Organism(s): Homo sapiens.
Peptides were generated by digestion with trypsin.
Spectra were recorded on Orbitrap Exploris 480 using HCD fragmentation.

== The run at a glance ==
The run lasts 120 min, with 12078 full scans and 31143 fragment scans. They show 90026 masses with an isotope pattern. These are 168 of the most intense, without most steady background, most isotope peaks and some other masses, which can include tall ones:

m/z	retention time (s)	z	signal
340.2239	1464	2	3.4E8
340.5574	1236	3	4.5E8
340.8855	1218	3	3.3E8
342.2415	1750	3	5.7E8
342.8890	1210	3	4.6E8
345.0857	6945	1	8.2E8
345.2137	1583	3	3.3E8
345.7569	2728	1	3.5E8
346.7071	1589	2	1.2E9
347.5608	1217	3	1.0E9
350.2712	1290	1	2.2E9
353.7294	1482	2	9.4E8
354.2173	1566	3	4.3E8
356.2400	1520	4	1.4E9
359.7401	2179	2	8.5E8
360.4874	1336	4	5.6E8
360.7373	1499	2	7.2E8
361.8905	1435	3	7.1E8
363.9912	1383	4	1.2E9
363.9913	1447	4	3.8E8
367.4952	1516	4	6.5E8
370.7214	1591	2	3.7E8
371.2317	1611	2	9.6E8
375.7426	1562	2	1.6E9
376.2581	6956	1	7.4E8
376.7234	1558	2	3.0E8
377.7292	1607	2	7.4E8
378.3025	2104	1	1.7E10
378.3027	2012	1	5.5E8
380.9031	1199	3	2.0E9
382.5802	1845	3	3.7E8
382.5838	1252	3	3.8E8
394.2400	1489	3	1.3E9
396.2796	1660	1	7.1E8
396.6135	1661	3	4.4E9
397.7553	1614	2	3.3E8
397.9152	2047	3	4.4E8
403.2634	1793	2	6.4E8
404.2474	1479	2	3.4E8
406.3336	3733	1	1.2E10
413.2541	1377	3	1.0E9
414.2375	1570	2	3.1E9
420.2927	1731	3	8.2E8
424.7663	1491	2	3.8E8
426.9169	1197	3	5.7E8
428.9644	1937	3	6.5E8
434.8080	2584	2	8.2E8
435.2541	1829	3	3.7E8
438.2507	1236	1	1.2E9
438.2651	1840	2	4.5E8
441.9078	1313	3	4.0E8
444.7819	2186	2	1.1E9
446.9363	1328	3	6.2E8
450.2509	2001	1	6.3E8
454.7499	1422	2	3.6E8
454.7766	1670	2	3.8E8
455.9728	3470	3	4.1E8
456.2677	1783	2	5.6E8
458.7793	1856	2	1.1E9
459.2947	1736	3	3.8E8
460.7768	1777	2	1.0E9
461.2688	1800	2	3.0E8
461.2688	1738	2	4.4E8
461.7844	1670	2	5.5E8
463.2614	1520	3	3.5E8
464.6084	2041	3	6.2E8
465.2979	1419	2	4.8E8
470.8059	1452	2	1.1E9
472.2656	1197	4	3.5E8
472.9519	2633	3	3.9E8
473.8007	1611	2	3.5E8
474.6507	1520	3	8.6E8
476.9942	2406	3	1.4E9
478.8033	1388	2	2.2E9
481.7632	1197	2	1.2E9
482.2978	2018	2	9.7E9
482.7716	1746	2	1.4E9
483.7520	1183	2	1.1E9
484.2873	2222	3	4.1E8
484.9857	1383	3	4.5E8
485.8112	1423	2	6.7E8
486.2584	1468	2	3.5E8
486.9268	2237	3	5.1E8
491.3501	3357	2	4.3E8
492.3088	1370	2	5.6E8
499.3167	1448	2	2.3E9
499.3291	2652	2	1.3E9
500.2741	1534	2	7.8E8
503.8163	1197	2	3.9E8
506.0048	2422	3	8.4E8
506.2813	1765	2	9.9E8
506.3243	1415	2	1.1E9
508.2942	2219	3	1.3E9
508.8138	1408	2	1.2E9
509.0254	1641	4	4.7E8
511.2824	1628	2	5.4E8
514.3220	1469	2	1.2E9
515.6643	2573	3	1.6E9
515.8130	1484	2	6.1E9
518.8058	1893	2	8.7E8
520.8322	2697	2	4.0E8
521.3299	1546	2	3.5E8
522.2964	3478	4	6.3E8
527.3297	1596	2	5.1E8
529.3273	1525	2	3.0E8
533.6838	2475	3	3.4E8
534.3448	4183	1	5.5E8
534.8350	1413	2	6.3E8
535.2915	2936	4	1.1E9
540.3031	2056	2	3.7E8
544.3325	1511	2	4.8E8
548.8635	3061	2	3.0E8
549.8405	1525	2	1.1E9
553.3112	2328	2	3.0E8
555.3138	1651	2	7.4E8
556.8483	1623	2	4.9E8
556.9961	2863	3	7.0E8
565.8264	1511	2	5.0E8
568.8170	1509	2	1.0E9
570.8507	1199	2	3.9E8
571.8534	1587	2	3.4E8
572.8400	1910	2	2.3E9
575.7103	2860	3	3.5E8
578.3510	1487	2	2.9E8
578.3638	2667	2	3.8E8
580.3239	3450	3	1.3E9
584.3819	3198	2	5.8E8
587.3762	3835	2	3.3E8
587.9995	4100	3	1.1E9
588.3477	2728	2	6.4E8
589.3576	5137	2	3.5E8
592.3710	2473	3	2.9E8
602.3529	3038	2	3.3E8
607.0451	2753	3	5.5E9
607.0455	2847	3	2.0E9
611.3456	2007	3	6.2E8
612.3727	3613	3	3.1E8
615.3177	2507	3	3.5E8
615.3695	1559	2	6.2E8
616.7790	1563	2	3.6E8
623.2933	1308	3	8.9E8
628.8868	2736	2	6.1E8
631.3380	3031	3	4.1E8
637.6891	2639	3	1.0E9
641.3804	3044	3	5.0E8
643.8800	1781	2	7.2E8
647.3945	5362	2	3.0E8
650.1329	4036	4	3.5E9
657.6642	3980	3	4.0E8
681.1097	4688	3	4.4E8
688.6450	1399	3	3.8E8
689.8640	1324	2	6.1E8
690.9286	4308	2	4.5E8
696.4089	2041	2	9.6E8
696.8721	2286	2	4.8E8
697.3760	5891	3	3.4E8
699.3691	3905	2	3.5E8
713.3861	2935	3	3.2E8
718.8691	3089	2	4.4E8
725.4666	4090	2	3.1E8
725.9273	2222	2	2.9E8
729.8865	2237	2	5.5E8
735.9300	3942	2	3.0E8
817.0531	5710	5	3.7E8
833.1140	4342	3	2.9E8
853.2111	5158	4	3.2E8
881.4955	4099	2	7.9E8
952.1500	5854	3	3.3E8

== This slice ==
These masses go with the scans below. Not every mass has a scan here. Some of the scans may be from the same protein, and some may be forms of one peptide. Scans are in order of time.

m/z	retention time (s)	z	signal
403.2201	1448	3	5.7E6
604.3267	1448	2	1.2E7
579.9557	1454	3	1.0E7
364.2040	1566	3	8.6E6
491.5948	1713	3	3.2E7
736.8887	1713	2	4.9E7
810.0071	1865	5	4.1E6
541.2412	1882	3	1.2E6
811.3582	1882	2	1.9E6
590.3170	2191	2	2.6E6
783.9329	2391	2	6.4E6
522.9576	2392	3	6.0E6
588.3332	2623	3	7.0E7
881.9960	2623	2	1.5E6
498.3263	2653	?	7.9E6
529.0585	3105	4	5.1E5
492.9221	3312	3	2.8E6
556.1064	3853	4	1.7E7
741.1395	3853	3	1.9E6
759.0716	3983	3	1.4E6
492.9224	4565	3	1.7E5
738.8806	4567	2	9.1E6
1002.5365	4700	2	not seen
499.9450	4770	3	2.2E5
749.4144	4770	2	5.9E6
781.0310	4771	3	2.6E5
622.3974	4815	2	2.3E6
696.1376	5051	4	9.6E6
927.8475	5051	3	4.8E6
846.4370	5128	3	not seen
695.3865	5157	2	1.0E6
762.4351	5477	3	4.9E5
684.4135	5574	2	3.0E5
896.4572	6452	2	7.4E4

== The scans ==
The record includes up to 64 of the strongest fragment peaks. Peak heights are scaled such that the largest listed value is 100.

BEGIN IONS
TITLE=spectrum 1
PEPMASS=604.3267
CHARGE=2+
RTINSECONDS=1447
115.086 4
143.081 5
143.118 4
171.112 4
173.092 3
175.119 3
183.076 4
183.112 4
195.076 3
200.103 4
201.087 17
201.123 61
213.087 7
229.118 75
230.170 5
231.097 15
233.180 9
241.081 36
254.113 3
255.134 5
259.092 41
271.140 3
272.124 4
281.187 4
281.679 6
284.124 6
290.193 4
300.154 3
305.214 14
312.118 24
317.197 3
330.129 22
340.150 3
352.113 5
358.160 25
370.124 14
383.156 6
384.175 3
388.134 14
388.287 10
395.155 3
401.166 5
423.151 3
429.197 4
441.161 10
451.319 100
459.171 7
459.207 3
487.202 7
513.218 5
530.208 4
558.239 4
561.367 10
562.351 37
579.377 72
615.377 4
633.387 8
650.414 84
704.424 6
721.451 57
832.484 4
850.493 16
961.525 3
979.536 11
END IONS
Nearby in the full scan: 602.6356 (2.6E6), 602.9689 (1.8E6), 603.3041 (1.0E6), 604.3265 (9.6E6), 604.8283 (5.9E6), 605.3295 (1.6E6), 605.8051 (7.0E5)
Peaks accounted for: y1 451.319, y2 579.377, y3 650.414, y4 721.451, y5 850.493, y6 979.536, b2 229.118, b3 358.160, b4 487.202, b5 558.239, y2-H2O 561.367, y2-NH3 562.351, y3-NH3 633.387, y4-NH3 704.424, y5-H2O 832.484, y6-H2O 961.525, b3-H2O 340.150, a2 201.123, a4 459.207, int. AA-CO 115.086, int. AA 143.081, int. EA-CO 173.092, int. EA-H2O 183.076, int. AQ 200.103, int. EA 201.087, int. EE-CO 231.097, int. EE-H2O 241.081, int. EAA-H2O 254.113, int. EE 259.092, int. AAQ 271.140, int. EAA 272.124, int. EEA-H2O 312.118, int. EEA 330.129, int. EEE-H2O 370.124, int. EEE 388.134, int. EEAA 401.166, int. EEEA 459.171, whole tag 305.214
Potential peptides:
- VEEEAAQK[TMTpro] | very strong, 99%

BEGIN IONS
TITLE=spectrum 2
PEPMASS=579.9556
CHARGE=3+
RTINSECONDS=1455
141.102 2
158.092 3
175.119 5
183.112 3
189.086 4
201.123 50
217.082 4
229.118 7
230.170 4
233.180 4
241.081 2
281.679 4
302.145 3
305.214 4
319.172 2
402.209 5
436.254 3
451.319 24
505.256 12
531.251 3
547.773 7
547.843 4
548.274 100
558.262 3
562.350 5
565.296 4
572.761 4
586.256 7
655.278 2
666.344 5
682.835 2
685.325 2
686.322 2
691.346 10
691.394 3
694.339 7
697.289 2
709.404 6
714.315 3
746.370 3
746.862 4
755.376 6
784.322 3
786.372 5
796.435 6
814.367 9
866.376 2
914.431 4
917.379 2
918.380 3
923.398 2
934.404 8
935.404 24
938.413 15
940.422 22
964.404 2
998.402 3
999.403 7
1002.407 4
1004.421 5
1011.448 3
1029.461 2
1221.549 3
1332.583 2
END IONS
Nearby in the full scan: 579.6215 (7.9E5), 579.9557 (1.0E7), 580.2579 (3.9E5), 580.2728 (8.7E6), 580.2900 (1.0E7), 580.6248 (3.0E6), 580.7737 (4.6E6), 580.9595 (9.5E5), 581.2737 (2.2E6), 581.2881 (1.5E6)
Peaks accounted for: y1 451.319, y3 709.404, y4 796.435, y9++ 691.346, y10++ 755.376, b2 229.118, b6 685.325, b7 814.367, b9 1029.461, y2-H2O 562.350, y2-H2O++ 281.679, y3-H2O 691.394, y9-NH3++ 682.835, y10-H2O++ 746.370, y10-NH3++ 746.862, b9-H2O 1011.448, a2 201.123, a7 786.372, whole tag 305.214
Potential peptides:
- DLQGRDEQSEEK[TMTpro] | very strong, 99%

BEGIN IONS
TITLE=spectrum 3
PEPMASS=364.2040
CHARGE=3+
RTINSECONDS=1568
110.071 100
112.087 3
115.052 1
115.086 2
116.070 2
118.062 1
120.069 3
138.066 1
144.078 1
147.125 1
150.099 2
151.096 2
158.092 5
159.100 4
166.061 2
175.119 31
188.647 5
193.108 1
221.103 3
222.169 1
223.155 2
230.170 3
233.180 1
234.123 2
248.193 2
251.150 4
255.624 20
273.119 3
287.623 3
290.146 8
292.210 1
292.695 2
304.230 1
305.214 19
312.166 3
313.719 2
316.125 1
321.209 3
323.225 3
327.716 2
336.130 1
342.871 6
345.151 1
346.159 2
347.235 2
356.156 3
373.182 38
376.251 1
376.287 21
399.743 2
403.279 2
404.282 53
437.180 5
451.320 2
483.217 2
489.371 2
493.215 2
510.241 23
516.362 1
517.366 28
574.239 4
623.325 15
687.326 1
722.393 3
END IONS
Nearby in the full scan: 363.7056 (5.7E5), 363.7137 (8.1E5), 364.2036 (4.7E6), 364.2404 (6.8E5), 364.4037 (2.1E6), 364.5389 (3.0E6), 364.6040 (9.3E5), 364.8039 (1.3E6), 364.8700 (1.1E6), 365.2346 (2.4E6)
Peaks accounted for: no assignments
Potential peptides: no peptide assigned

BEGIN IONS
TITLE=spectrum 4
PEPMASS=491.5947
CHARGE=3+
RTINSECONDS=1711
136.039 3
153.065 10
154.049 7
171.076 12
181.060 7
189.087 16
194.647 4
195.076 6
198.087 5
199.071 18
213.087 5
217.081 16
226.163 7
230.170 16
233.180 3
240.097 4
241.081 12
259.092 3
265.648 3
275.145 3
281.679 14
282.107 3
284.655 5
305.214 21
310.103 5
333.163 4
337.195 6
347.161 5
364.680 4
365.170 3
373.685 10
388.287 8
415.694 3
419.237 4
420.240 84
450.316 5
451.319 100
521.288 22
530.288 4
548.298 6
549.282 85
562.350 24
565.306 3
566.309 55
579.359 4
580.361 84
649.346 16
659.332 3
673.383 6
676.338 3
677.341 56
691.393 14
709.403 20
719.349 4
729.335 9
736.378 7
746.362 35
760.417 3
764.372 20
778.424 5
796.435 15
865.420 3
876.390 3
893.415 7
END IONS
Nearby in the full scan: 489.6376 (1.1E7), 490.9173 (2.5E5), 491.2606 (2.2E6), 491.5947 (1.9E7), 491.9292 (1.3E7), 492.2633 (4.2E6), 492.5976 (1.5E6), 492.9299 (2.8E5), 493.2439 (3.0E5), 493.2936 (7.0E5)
Compared with scan 2, the neutral mass is about 265.08 Da lighter. The peaks in common include scan 2's y1, y3 and y4. Moved by the same mass: scan 2's b6 to 420.240 (b1 here), b7 to 549.282 (b2 here), b9 to 764.372 (b4 here).
Peaks accounted for: y1 451.319, y1++ 226.163, y2 580.361, y3 709.403, y4 796.435, b1 420.240, b2 549.282, b3 677.341, b4 764.372, b5 893.415, y2-H2O 562.350, y2-H2O++ 281.679, y3-H2O 691.393, y4-H2O 778.424, b3-H2O 659.332, b4-H2O 746.362, b5-NH3 876.390, a2 521.288, a3 649.346, a4 736.378, a5 865.420, int. SE-CO 189.087, int. SE-H2O 199.071, int. SE 217.081, int. EE-H2O 241.081, int. EE 259.092, whole tag 305.214
Potential peptides:
- [TMTpro]-DEQSEEK[TMTpro] | very strong, 99%

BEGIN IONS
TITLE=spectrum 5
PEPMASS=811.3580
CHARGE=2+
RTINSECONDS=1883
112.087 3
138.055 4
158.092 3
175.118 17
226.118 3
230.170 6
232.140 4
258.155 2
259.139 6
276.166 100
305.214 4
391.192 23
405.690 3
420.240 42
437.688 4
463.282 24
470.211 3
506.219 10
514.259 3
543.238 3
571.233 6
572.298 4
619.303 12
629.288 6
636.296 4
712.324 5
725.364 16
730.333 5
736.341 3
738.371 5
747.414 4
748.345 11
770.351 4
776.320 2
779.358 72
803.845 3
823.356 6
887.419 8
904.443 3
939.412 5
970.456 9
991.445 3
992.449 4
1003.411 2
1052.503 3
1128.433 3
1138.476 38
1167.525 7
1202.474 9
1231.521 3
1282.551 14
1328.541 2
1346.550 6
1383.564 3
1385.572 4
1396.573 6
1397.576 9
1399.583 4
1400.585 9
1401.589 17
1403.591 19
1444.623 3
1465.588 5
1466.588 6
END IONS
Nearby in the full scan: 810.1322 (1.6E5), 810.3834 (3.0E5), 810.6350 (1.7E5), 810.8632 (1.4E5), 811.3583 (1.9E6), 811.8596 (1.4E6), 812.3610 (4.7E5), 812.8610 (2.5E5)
Peaks accounted for: y1 175.118, y2 276.166, y3 391.192, y4 506.219, y5 619.303, y6 748.345, y7 904.443, y9 1202.474, b1 420.240, b2 571.233, b5 1003.411, b7 1231.521, b8 1346.550, y1-NH3 158.092, y2-H2O 258.155, y2-NH3 259.139, y6-H2O 730.333, y7-NH3 887.419, y9-CH4SO 1138.476, b5-CH4SO 939.412, b6-CH4SO 1052.503, b7-CH4SO 1167.525, b8-CH4SO 1282.551, b8-H2O 1328.541, a2 543.238, prec-CH4SO++ 779.358, int. RELD 514.259, imm R-NH3 112.087, whole tag 305.214
Potential peptides:
- [TMTpro]-DC[Trioxidation]M[Oxidation]RELDDTR | strong, 90%

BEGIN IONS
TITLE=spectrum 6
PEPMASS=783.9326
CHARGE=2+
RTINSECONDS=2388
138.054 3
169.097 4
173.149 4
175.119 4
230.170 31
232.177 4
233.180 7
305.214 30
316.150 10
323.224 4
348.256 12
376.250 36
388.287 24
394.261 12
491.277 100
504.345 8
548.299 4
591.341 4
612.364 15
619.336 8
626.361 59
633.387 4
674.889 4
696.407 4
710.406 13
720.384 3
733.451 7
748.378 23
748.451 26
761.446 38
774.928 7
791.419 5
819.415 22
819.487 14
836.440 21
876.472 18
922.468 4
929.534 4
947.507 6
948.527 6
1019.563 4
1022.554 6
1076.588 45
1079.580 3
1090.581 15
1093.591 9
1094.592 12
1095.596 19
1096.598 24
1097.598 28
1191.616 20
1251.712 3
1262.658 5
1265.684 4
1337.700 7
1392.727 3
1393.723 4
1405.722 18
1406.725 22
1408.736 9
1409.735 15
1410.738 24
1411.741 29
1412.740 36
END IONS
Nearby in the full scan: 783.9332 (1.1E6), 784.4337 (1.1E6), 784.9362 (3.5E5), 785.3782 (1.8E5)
Peaks accounted for: y3 316.150, y4 748.451, y5 819.487, y6 948.527, y7 1019.563, y8 1076.588, y9 1191.616, b1 376.250, b2 491.277, b3 548.299, b4 619.336, b5 748.378, b6 819.415, b7 1251.712, b7++ 626.361, b8++ 674.889, b9++ 710.406, a1 348.256, a4 591.341, a5 720.384, a6 791.419, prec-H2O++ 774.928, int. PA 169.097, int. AK[TMTpro] 504.345, int. EAK[TMTpro] 633.387, whole tag 305.214
Potential peptides:
- [TMTpro]-ADGAEAK[TMTpro]PAE | very strong, 99%

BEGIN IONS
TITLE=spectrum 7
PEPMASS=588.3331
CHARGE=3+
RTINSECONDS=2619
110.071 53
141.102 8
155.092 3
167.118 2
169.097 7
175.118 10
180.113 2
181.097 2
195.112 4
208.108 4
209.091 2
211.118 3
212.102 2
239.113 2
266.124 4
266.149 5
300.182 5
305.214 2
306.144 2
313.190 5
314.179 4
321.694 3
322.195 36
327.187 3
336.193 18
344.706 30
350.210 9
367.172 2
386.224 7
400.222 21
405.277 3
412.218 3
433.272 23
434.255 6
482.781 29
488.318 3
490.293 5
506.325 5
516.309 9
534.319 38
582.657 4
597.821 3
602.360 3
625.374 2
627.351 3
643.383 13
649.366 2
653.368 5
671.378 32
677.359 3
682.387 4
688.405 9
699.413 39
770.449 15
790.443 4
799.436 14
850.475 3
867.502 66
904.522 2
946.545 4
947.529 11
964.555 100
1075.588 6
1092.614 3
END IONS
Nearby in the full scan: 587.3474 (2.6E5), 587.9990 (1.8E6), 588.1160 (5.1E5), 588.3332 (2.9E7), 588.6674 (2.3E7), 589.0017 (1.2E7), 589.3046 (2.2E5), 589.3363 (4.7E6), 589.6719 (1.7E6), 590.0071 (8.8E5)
Peaks accounted for: y1 175.118, y4 488.318, y5 602.360, y6 699.413, y6++ 350.210, y7 770.449, y8 867.502, y8++ 434.255, y9 964.555, y9++ 482.781, y10 1092.614, b1 433.272, b2 534.319, b3 671.378, b3++ 336.193, b4 799.436, b4++ 400.222, y6-NH3 682.387, y8-NH3 850.475, y9-H2O 946.545, y9-NH3 947.529, y10-NH3 1075.588, b2-H2O 516.309, b3-H2O 653.368, b3-H2O++ 327.187, a1 405.277, a2 506.325, a3 643.383, prec-NH3+++ 582.657, int. PA-CO 141.102, int. PP-CO 167.118, int. PA 169.097, int. PP 195.112, int. TH-CO 211.118, int. PN 212.102, int. TH 239.113, int. HQ 266.124, int. PPA 266.149, int. THQ 367.172, int. PNSL 412.218, imm H 110.071, whole tag 305.214
Potential peptides:
- [TMTpro]-QTHQPPAPNSLIR | very strong, 99%

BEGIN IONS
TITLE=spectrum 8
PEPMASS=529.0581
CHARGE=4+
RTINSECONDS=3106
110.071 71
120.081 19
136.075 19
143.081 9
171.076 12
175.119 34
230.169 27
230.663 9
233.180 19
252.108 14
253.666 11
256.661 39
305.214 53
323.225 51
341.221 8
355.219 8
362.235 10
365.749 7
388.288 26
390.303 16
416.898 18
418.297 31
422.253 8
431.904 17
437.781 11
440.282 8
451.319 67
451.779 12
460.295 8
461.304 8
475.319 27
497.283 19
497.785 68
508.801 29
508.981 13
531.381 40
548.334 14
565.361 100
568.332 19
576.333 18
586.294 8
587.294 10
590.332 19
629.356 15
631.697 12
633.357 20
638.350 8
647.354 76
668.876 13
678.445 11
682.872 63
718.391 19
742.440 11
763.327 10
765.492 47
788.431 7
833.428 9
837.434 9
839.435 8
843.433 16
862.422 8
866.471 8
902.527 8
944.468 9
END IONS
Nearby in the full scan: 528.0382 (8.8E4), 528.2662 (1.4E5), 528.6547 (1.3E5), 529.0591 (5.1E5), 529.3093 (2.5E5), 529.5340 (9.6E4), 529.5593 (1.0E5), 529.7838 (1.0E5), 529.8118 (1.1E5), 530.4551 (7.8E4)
Peaks accounted for: y1 451.319, y2 565.361, y3 678.445, b1 418.297, b2 531.381, b4 765.492, b5++ 451.779, b6++ 508.801, b7++ 590.332, b8++ 647.354, b8+++ 431.904, b9++ 682.872, b10++ 718.391, y2-NH3 548.334, b8-H2O++ 638.350, a1 390.303, int. AA 143.081, int. HN 252.108, int. PHHNYN 763.327, imm H 110.071, imm Y 136.075, whole tag 305.214
Potential peptides:
- [TMTpro]-IIPHHNYNAAINK[TMTpro] | very strong, 99%

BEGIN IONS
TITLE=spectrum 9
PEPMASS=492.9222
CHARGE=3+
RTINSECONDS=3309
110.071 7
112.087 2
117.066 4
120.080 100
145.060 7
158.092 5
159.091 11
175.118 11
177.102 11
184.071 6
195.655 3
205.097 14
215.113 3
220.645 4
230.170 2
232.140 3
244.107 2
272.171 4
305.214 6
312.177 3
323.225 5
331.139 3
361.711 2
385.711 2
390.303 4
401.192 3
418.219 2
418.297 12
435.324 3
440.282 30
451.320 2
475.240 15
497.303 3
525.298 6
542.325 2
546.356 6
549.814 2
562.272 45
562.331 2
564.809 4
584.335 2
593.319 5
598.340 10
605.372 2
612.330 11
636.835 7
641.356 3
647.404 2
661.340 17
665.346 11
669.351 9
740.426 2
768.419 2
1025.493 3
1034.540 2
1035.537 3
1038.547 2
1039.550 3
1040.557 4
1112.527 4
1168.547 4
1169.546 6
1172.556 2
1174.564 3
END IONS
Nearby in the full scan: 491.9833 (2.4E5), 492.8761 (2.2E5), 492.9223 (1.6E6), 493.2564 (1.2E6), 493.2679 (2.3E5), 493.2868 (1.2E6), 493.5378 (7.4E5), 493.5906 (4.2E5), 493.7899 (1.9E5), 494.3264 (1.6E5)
Peaks accounted for: y1 175.118, y2 232.140, y3 418.219, y4 475.240, y5 562.272, y6 661.340, y1-NH3 158.092, y2-NH3 215.113, y3-NH3 401.192, int. GS-CO 117.066, int. GS 145.060, int. GW 244.107, int. SGW 331.139, imm R-NH3 112.087, imm F 120.080, imm W 159.091, whole tag 305.214
Potential peptides:
- [TMTpro]-FGSGYVSGWGR | very strong, 99%

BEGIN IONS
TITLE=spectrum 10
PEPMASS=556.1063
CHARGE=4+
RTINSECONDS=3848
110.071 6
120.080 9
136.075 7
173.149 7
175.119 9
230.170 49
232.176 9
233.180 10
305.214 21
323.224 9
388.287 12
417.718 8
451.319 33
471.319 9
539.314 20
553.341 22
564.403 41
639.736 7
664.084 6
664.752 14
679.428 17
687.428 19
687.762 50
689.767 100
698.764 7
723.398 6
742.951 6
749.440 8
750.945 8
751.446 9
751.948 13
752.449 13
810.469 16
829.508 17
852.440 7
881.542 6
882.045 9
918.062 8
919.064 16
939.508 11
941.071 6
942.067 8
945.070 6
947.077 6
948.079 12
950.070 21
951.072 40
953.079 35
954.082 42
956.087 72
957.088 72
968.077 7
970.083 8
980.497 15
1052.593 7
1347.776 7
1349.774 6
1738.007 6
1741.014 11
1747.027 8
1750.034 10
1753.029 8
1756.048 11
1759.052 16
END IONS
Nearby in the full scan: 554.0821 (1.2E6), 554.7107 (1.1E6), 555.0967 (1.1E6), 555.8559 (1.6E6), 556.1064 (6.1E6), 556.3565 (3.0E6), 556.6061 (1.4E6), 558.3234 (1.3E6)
Peaks accounted for: y1 451.319, y2 564.403, y3 679.428, y4 810.469, y5 939.508, y6 1052.593, y7++ 742.951, b4+++ 471.319, b6++ 829.508, b6+++ 553.341, whole tag 305.214
Potential peptides:
- [TMTpro]-K[TMTpro]K[TMTpro]LEMDLK[TMTpro] | very strong, 98%

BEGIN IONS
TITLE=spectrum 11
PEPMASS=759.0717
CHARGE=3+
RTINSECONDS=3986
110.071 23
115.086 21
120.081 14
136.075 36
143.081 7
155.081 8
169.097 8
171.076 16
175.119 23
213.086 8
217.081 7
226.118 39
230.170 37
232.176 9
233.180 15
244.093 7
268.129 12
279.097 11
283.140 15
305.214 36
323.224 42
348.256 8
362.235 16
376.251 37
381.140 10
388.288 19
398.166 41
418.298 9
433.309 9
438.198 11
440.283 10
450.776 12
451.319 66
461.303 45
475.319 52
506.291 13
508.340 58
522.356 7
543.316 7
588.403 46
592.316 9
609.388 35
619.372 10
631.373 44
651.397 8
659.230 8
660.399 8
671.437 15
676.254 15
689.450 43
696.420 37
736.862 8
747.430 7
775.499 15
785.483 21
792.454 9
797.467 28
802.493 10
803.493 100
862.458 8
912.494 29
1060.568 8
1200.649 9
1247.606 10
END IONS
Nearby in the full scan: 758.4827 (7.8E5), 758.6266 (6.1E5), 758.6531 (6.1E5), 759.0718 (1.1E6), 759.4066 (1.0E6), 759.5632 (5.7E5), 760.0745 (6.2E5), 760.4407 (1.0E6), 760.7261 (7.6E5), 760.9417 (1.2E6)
Peaks accounted for: y1 451.319, y2 508.340, y3 609.388, y4 696.420, y5 797.467, y6 912.494, y9 1247.606, y11++ 736.862, b1 376.251, b2 475.319, b3 588.403, b4 689.450, b5 803.493, b9 1200.649, y1-H2O 433.309, b4-H2O 671.437, b5-H2O 785.483, a1 348.256, a5 775.499, int. DT 217.081, int. PQ 226.118, int. DY 279.097, int. PQG 283.140, int. PQGD 398.166, int. PQGDYD 676.254, imm Y 136.075, whole tag 305.214
Potential peptides:
- [TMTpro]-AVLTNPQGDYDTSTGK[TMTpro] | very strong, 99%

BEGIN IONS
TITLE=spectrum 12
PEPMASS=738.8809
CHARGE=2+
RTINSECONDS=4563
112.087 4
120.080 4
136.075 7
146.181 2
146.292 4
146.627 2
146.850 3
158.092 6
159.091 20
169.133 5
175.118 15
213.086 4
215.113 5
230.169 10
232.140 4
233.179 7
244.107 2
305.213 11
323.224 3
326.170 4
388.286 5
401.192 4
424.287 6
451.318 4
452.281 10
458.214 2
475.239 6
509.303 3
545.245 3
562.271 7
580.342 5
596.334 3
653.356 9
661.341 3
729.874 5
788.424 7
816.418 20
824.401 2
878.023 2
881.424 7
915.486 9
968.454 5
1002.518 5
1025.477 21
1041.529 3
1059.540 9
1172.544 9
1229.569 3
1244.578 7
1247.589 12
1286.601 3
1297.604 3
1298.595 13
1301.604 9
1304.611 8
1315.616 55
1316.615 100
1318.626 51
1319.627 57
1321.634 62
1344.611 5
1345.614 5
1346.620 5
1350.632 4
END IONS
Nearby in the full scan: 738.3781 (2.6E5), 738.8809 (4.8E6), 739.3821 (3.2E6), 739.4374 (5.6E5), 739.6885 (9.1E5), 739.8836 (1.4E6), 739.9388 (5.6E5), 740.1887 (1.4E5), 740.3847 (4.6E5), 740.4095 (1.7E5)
The same neutral mass as scan 9, in a different charge state, but 21 min later. Recurring here: that scan's y1, y2, y4, y5 and y6.
Peaks accounted for: y1 175.118, y2 232.140, y4 475.239, y5 562.271, y6 661.341, y7 824.401, y8 881.424, y9 968.454, y10 1025.477, b1 452.281, b2 509.303, b3 596.334, b4 653.356, b5 816.418, b6 915.486, b7 1002.518, b8 1059.540, y1-NH3 158.092, y2-NH3 215.113, y3-NH3 401.192, y4-NH3 458.214, y5-NH3 545.245, b8-H2O 1041.529, a1 424.287, a5 788.424, prec-H2O++ 729.874, imm R-NH3 112.087, imm F 120.080, imm Y 136.075, imm W 159.091, whole tag 305.213
Potential peptides:
- [TMTpro]-FGSGYVSGWGR | very strong, 99%

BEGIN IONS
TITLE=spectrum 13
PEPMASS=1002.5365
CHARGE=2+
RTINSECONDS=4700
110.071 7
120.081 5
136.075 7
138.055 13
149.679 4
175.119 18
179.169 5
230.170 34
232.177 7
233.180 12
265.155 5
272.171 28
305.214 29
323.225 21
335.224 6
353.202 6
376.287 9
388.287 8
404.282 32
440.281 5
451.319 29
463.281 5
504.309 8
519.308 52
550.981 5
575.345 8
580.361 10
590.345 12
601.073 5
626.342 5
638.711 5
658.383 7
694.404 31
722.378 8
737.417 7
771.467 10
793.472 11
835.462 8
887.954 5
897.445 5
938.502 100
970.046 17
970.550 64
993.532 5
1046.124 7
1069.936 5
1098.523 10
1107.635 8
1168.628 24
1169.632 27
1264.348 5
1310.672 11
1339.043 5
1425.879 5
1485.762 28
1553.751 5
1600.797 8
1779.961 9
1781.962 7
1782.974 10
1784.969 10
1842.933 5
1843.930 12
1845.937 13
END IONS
Peaks accounted for: y1 451.319, y2 580.361, y3 694.404, y4 793.472, y8 1107.635, y11 1485.762, y12 1600.797, b1 404.282, b2 519.308, b3 590.345, b4 737.417, b5 897.445, b8 1098.523, b10 1310.672, b12 1553.751, a1 376.287, prec-H2O++ 993.532, imm F 120.081, whole tag 305.214
Potential peptides:
- [TMTpro]-VDAFC[Carbamidomethyl]GGSIVNEK[TMTpro] | very strong, 99%

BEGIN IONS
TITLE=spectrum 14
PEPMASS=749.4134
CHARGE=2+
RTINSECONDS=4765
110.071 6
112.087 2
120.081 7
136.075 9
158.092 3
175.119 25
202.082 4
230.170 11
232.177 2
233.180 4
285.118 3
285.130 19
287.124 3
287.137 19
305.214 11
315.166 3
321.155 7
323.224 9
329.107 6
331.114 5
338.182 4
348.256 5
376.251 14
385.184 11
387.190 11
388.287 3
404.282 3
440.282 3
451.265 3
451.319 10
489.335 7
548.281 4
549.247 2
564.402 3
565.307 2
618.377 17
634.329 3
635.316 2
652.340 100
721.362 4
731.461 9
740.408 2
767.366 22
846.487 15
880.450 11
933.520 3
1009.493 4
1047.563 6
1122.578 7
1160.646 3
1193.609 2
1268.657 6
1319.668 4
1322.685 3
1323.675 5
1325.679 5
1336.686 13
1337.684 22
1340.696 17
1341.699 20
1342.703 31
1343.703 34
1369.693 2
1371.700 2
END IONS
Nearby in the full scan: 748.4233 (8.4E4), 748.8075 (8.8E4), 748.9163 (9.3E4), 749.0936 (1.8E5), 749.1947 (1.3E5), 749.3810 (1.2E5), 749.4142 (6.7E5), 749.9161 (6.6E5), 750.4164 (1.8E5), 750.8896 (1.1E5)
Peaks accounted for: y1 175.119, y2 338.182, y3 451.265, y4 565.307, y5 652.340, y6 767.366, y7 880.450, y8 1009.493, y9 1122.578, b1 376.251, b2 489.335, b3 618.377, b4 731.461, b5 846.487, b6 933.520, b7 1047.563, b8 1160.646, y1-NH3 158.092, y2-NH3 321.155, y4-NH3 548.281, y5-H2O 634.329, y5-NH3 635.316, a1 348.256, prec-H2O++ 740.408, int. SN 202.082, int. SNL 315.166, imm R-NH3 112.087, imm Y 136.075, whole tag 305.214
Potential peptides:
- [TMTpro]-ALELDSNLYR | very strong, 99%

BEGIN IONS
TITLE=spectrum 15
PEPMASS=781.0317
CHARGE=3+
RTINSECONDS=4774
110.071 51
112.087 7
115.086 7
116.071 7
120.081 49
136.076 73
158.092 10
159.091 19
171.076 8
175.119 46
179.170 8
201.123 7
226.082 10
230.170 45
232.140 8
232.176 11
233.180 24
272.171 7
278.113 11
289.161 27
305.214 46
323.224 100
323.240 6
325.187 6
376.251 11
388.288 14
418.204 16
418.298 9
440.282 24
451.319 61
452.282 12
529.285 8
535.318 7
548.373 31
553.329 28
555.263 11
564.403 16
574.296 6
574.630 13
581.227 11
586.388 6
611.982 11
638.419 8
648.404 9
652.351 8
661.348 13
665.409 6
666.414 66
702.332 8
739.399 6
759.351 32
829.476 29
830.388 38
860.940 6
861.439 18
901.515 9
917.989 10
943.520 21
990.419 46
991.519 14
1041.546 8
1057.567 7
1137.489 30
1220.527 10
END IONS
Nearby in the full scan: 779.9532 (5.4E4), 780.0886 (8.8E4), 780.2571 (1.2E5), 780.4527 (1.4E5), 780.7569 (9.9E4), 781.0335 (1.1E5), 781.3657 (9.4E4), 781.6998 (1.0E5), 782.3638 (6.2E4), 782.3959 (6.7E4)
Peaks accounted for: y1 175.119, y2 232.140, y3 289.161, y4 418.204, y5 555.263, y6 702.332, y7 759.351, y8 830.388, y9 990.419, y10 1137.489, b1 452.282, b2 553.329, b3 666.414, b4 829.476, b5 943.520, b6 1057.567, y1-NH3 158.092, y11-CH4SO 1220.527, b2-H2O 535.318, b3-H2O 648.404, a3 638.419, int. YN 278.113, imm H 110.071, imm R-NH3 112.087, imm F 120.081, imm Y 136.076, whole tag 305.214
Potential peptides:
- [TMTpro]-FTIYNNM[Oxidation]FC[Carbamidomethyl]AGFHEGGR | very strong, 99%

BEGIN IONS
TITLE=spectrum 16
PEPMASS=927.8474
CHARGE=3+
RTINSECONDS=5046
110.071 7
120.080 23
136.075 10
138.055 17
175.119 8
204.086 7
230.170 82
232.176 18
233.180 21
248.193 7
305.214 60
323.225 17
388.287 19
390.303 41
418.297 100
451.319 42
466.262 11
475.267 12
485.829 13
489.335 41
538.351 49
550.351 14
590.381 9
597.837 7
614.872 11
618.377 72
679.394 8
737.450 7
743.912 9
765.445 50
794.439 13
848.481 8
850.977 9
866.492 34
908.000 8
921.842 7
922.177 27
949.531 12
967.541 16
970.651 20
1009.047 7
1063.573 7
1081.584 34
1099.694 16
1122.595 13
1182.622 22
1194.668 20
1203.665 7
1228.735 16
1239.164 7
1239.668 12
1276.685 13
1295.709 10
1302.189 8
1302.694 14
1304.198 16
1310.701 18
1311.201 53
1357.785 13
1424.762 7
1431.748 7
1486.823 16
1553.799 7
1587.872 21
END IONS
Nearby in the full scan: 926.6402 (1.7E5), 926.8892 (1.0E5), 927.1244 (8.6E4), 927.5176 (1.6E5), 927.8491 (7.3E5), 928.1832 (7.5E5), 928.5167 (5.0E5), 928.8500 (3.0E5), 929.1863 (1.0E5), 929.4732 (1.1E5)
Peaks accounted for: y1 451.319, y2 538.351, y3 970.651, y3++ 485.829, y4 1099.694, y4++ 550.351, y5 1228.735, y5++ 614.872, y6 1357.785, y6++ 679.394, y7 1486.823, y7++ 743.912, y8 1587.872, y8++ 794.439, y9++ 850.977, y10++ 908.000, y12++ 1009.047, y15++ 1182.622, b1 418.297, b2 489.335, b3 618.377, b4 765.445, b5 866.492, b6 967.541, b7 1081.584, b8 1194.668, b9 1295.709, b10 1424.762, b11 1553.799, b14++ 1122.595, b5-H2O 848.481, b6-H2O 949.531, b7-H2O 1063.573, a1 390.303, a3 590.381, a4 737.450, prec-H2O+++ 921.842, prec-NH3+++ 922.177, imm F 120.080, whole tag 305.214
Potential peptides:
- [TMTpro]-IAEFTTNLTEEEEK[TMTpro]SK[TMTpro] | very strong, 99%

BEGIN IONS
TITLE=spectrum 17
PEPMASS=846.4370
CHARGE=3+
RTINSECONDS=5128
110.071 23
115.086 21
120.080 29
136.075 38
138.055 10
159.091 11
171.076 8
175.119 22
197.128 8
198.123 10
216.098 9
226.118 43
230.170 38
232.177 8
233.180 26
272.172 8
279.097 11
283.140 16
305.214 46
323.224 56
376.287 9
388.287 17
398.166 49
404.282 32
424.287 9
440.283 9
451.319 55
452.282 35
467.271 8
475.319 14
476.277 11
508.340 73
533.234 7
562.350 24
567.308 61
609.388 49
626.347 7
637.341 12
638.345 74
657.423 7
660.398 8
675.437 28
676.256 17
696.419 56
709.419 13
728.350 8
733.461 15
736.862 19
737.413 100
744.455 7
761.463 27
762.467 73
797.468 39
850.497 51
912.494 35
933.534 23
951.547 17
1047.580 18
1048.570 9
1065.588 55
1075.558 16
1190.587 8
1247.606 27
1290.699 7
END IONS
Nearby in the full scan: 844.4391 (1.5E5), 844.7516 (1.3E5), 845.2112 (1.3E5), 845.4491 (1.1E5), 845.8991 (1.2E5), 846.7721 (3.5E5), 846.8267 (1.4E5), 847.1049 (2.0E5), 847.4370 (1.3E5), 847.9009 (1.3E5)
Against scan 11, the neutral mass is about 262.10 Da heavier. Recurring here: that scan's y1, y2, y3, y4, y5, y6, y9 and y11++. Shifted by that mass: that scan's b1 to 638.345 (b3 here), b2 to 737.413 (b4 here), b3 to 850.497 (b5 here), b4 to 951.547 (b6 here), b5 to 1065.588 (b7 here).
Peaks accounted for: y1 451.319, y2 508.340, y3 609.388, y4 696.419, y5 797.468, y6 912.494, y7 1075.558, y8 1190.587, y9 1247.606, y11++ 736.862, b1 452.282, b2 567.308, b3 638.345, b4 737.413, b5 850.497, b6 951.547, b7 1065.588, b9 1290.699, y11-NH3++ 728.350, b6-H2O 933.534, b7-H2O 1047.580, b7-NH3 1048.570, a1 424.287, a4 709.419, int. PQ-CO 198.123, int. TN 216.098, int. PQ 226.118, int. DY 279.097, int. PQG 283.140, int. PQGD 398.166, int. PQGDYD 676.256, imm F 120.080, imm Y 136.075, whole tag 305.214
Potential peptides:
- [TMTpro]-FN[Deamidated]AVLTNPQGDYDTSTGK[TMTpro] | very strong, 99%

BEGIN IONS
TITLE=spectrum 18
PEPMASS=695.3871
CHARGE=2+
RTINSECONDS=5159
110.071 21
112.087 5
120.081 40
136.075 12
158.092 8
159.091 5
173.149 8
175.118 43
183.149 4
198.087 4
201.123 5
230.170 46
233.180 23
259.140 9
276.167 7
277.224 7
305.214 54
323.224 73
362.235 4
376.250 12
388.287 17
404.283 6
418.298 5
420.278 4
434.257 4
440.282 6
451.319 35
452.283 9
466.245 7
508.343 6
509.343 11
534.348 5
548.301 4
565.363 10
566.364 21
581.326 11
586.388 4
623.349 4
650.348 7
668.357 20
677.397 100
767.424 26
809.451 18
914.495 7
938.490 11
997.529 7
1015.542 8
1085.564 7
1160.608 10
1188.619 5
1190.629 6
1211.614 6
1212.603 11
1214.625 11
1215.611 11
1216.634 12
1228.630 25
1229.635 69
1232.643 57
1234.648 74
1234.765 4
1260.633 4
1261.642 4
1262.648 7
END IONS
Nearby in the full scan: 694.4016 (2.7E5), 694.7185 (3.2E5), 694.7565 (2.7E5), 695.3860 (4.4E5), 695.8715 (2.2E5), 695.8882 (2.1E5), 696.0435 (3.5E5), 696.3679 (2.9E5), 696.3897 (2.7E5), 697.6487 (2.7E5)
Peaks accounted for: y1 175.118, y2 276.167, y5 623.349, y7 809.451, y8 938.490, b1 452.283, b2 581.326, b3 668.357, b4 767.424, b5 914.495, b6 1015.542, y1-NH3 158.092, y2-NH3 259.140, b3-H2O 650.348, b6-H2O 997.529, imm R-NH3 112.087, imm F 120.081, whole tag 305.214
Potential peptides:
- [TMTpro]-FQ[Deamidated]SVFTVTR | very strong, 99%

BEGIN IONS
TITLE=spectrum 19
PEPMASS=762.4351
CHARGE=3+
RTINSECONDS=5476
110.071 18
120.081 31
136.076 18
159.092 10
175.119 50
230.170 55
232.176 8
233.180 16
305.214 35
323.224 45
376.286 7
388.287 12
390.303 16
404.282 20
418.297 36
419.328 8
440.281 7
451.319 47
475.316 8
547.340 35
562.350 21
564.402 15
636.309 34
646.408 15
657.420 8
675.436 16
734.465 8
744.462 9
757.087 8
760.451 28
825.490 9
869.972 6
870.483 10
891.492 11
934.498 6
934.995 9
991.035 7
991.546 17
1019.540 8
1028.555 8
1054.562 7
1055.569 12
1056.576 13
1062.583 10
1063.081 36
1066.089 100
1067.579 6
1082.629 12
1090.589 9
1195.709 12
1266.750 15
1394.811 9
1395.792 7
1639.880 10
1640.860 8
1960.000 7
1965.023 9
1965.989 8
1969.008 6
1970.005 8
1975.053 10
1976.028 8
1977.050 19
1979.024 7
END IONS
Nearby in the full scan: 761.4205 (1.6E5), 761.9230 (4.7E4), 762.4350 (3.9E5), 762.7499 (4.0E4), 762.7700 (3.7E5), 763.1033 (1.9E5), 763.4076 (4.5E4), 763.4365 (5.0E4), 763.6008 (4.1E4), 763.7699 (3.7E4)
Peaks accounted for: y1 175.119, y6 1082.629, y11 1639.880, y13++ 934.498, b1 418.297, b2 547.340, b3 646.408, b4 760.451, a1 390.303, imm F 120.081, whole tag 305.214, y13++ 13C 934.995
Potential peptides:
- [TMTpro]-LEVNLQAMK[TMTpro]AQFER | strong, 90%

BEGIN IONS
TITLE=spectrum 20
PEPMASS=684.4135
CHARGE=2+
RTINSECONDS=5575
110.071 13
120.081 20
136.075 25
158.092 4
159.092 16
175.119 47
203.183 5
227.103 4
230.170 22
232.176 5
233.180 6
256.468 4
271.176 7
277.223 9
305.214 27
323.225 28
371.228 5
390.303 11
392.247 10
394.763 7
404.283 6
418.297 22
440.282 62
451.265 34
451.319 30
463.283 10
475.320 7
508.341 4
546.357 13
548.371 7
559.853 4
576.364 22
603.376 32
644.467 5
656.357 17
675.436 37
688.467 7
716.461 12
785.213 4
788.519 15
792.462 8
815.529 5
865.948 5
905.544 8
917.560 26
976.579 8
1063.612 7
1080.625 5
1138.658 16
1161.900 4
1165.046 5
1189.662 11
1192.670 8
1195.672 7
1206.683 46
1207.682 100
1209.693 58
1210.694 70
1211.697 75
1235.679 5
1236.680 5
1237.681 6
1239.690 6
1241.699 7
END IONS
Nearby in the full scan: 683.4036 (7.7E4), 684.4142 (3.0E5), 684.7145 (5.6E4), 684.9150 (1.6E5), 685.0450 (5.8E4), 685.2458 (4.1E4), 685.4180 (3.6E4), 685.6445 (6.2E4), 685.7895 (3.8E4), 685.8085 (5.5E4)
Peaks accounted for: y1 175.119, y3 451.265, y6 792.462, y7 905.544, y8 976.579, b1 392.247, b2 463.283, b3 576.364, b4 675.436, b5 788.519, b6 917.560, b7 1080.625, y1-NH3 158.092, y2-NH3 271.176, a3 548.371, imm Y 136.075, whole tag 305.214
Potential peptides:
- [TMTpro]-SALVLQ[Deamidated]YLR | very strong, 99%

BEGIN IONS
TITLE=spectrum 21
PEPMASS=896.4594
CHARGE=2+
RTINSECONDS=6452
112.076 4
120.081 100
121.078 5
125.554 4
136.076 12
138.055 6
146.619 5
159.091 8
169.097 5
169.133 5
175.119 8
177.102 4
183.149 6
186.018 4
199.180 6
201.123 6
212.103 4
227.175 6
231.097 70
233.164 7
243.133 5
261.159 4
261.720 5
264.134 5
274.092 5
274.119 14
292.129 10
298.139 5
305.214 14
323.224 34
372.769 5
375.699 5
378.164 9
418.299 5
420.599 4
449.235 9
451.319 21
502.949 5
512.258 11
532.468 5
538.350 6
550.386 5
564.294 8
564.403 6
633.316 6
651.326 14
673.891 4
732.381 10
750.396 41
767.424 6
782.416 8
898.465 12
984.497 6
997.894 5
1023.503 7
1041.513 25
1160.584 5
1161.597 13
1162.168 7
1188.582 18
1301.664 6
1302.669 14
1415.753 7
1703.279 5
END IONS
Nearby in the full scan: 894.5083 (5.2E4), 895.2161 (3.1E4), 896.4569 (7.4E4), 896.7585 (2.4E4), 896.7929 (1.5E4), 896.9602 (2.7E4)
Peaks accounted for: y2 231.097, y3 378.164, b3 564.294, b4 651.326, b5 750.396, b7 984.497, b8 1041.513, b9 1188.582, b10 1301.664, b4-H2O 633.316, b5-H2O 732.381, b8-H2O 1023.503, a9 1160.584, int. LL-CO 199.180, int. LL 227.175, int. FL-CO 233.164, int. FL 261.159, int. FSG-H2O 274.119, int. FSG 292.129, imm F 120.081, whole tag 305.214
Potential peptides:
- [TMTpro]-GSDSVFSGFLLFPD | very strong, 99%

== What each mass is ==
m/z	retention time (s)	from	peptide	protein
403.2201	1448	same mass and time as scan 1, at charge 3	VEEEAAQK[TMTpro]	MYH9
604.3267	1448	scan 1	VEEEAAQK[TMTpro]	MYH9
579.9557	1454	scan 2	DLQGRDEQSEEK[TMTpro]	MYH9
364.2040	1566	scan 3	no label	-
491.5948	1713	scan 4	[TMTpro]-DEQSEEK[TMTpro]	MYH9
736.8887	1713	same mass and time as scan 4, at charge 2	[TMTpro]-DEQSEEK[TMTpro]	MYH9
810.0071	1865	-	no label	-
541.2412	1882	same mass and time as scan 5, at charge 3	[TMTpro]-DC[Trioxidation]M[Oxidation]RELDDTR	MYH9
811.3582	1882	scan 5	[TMTpro]-DC[Trioxidation]M[Oxidation]RELDDTR	MYH9
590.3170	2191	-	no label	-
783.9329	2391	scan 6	[TMTpro]-ADGAEAK[TMTpro]PAE	MYH9
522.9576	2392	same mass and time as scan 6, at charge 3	[TMTpro]-ADGAEAK[TMTpro]PAE	MYH9
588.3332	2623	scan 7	[TMTpro]-QTHQPPAPNSLIR	C1QC
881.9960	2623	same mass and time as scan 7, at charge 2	[TMTpro]-QTHQPPAPNSLIR	C1QC
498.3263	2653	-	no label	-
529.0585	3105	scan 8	[TMTpro]-IIPHHNYNAAINK[TMTpro]	F9
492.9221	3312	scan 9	[TMTpro]-FGSGYVSGWGR	F9
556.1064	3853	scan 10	[TMTpro]-K[TMTpro]K[TMTpro]LEMDLK[TMTpro]	MYH9
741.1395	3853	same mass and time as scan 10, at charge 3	[TMTpro]-K[TMTpro]K[TMTpro]LEMDLK[TMTpro]	MYH9
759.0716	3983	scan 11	[TMTpro]-AVLTNPQGDYDTSTGK[TMTpro]	C1QC
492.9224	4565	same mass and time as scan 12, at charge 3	[TMTpro]-FGSGYVSGWGR	F9
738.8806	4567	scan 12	[TMTpro]-FGSGYVSGWGR	F9
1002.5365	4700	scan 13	[TMTpro]-VDAFC[Carbamidomethyl]GGSIVNEK[TMTpro]	F9
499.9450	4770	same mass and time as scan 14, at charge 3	[TMTpro]-ALELDSNLYR	MYH9
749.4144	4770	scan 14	[TMTpro]-ALELDSNLYR	MYH9
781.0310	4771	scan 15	[TMTpro]-FTIYNNM[Oxidation]FC[Carbamidomethyl]AGFHEGGR	F9
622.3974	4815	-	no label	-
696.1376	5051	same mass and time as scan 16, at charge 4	[TMTpro]-IAEFTTNLTEEEEK[TMTpro]SK[TMTpro]	MYH9
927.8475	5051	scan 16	[TMTpro]-IAEFTTNLTEEEEK[TMTpro]SK[TMTpro]	MYH9
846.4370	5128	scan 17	[TMTpro]-FN[Deamidated]AVLTNPQGDYDTSTGK[TMTpro]	C1QC
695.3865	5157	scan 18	[TMTpro]-FQ[Deamidated]SVFTVTR	C1QC
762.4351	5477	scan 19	[TMTpro]-LEVNLQAMK[TMTpro]AQFER	MYH9
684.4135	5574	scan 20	[TMTpro]-SALVLQ[Deamidated]YLR	F9
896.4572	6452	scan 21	[TMTpro]-GSDSVFSGFLLFPD	C1QC

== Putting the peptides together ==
- Scans 1, 2, 4, 5, 6, 10, 14, 16 and 19: 9 peptides of Myosin-9 (MYH9, P35579). These scans cover residues 746-755, 1001-1016, 1092-1099, 1558-1583, 1613-1620, 1649-1658 and 1951-1960 of its 1960 residues.
- Scans 7, 11, 17, 18 and 21: 5 peptides of Complement C1q subcomponent subunit C (C1QC, P02747). These scans cover residues 118-157 and 232-245 of its 245 residues.
- Scans 8, 9, 12, 13, 15 and 20: 5 peptides of Coagulation factor IX (F9, P00740). These scans cover residues 248-260, 299-311, 348-358, 365-373 and 388-404 of its 461 residues.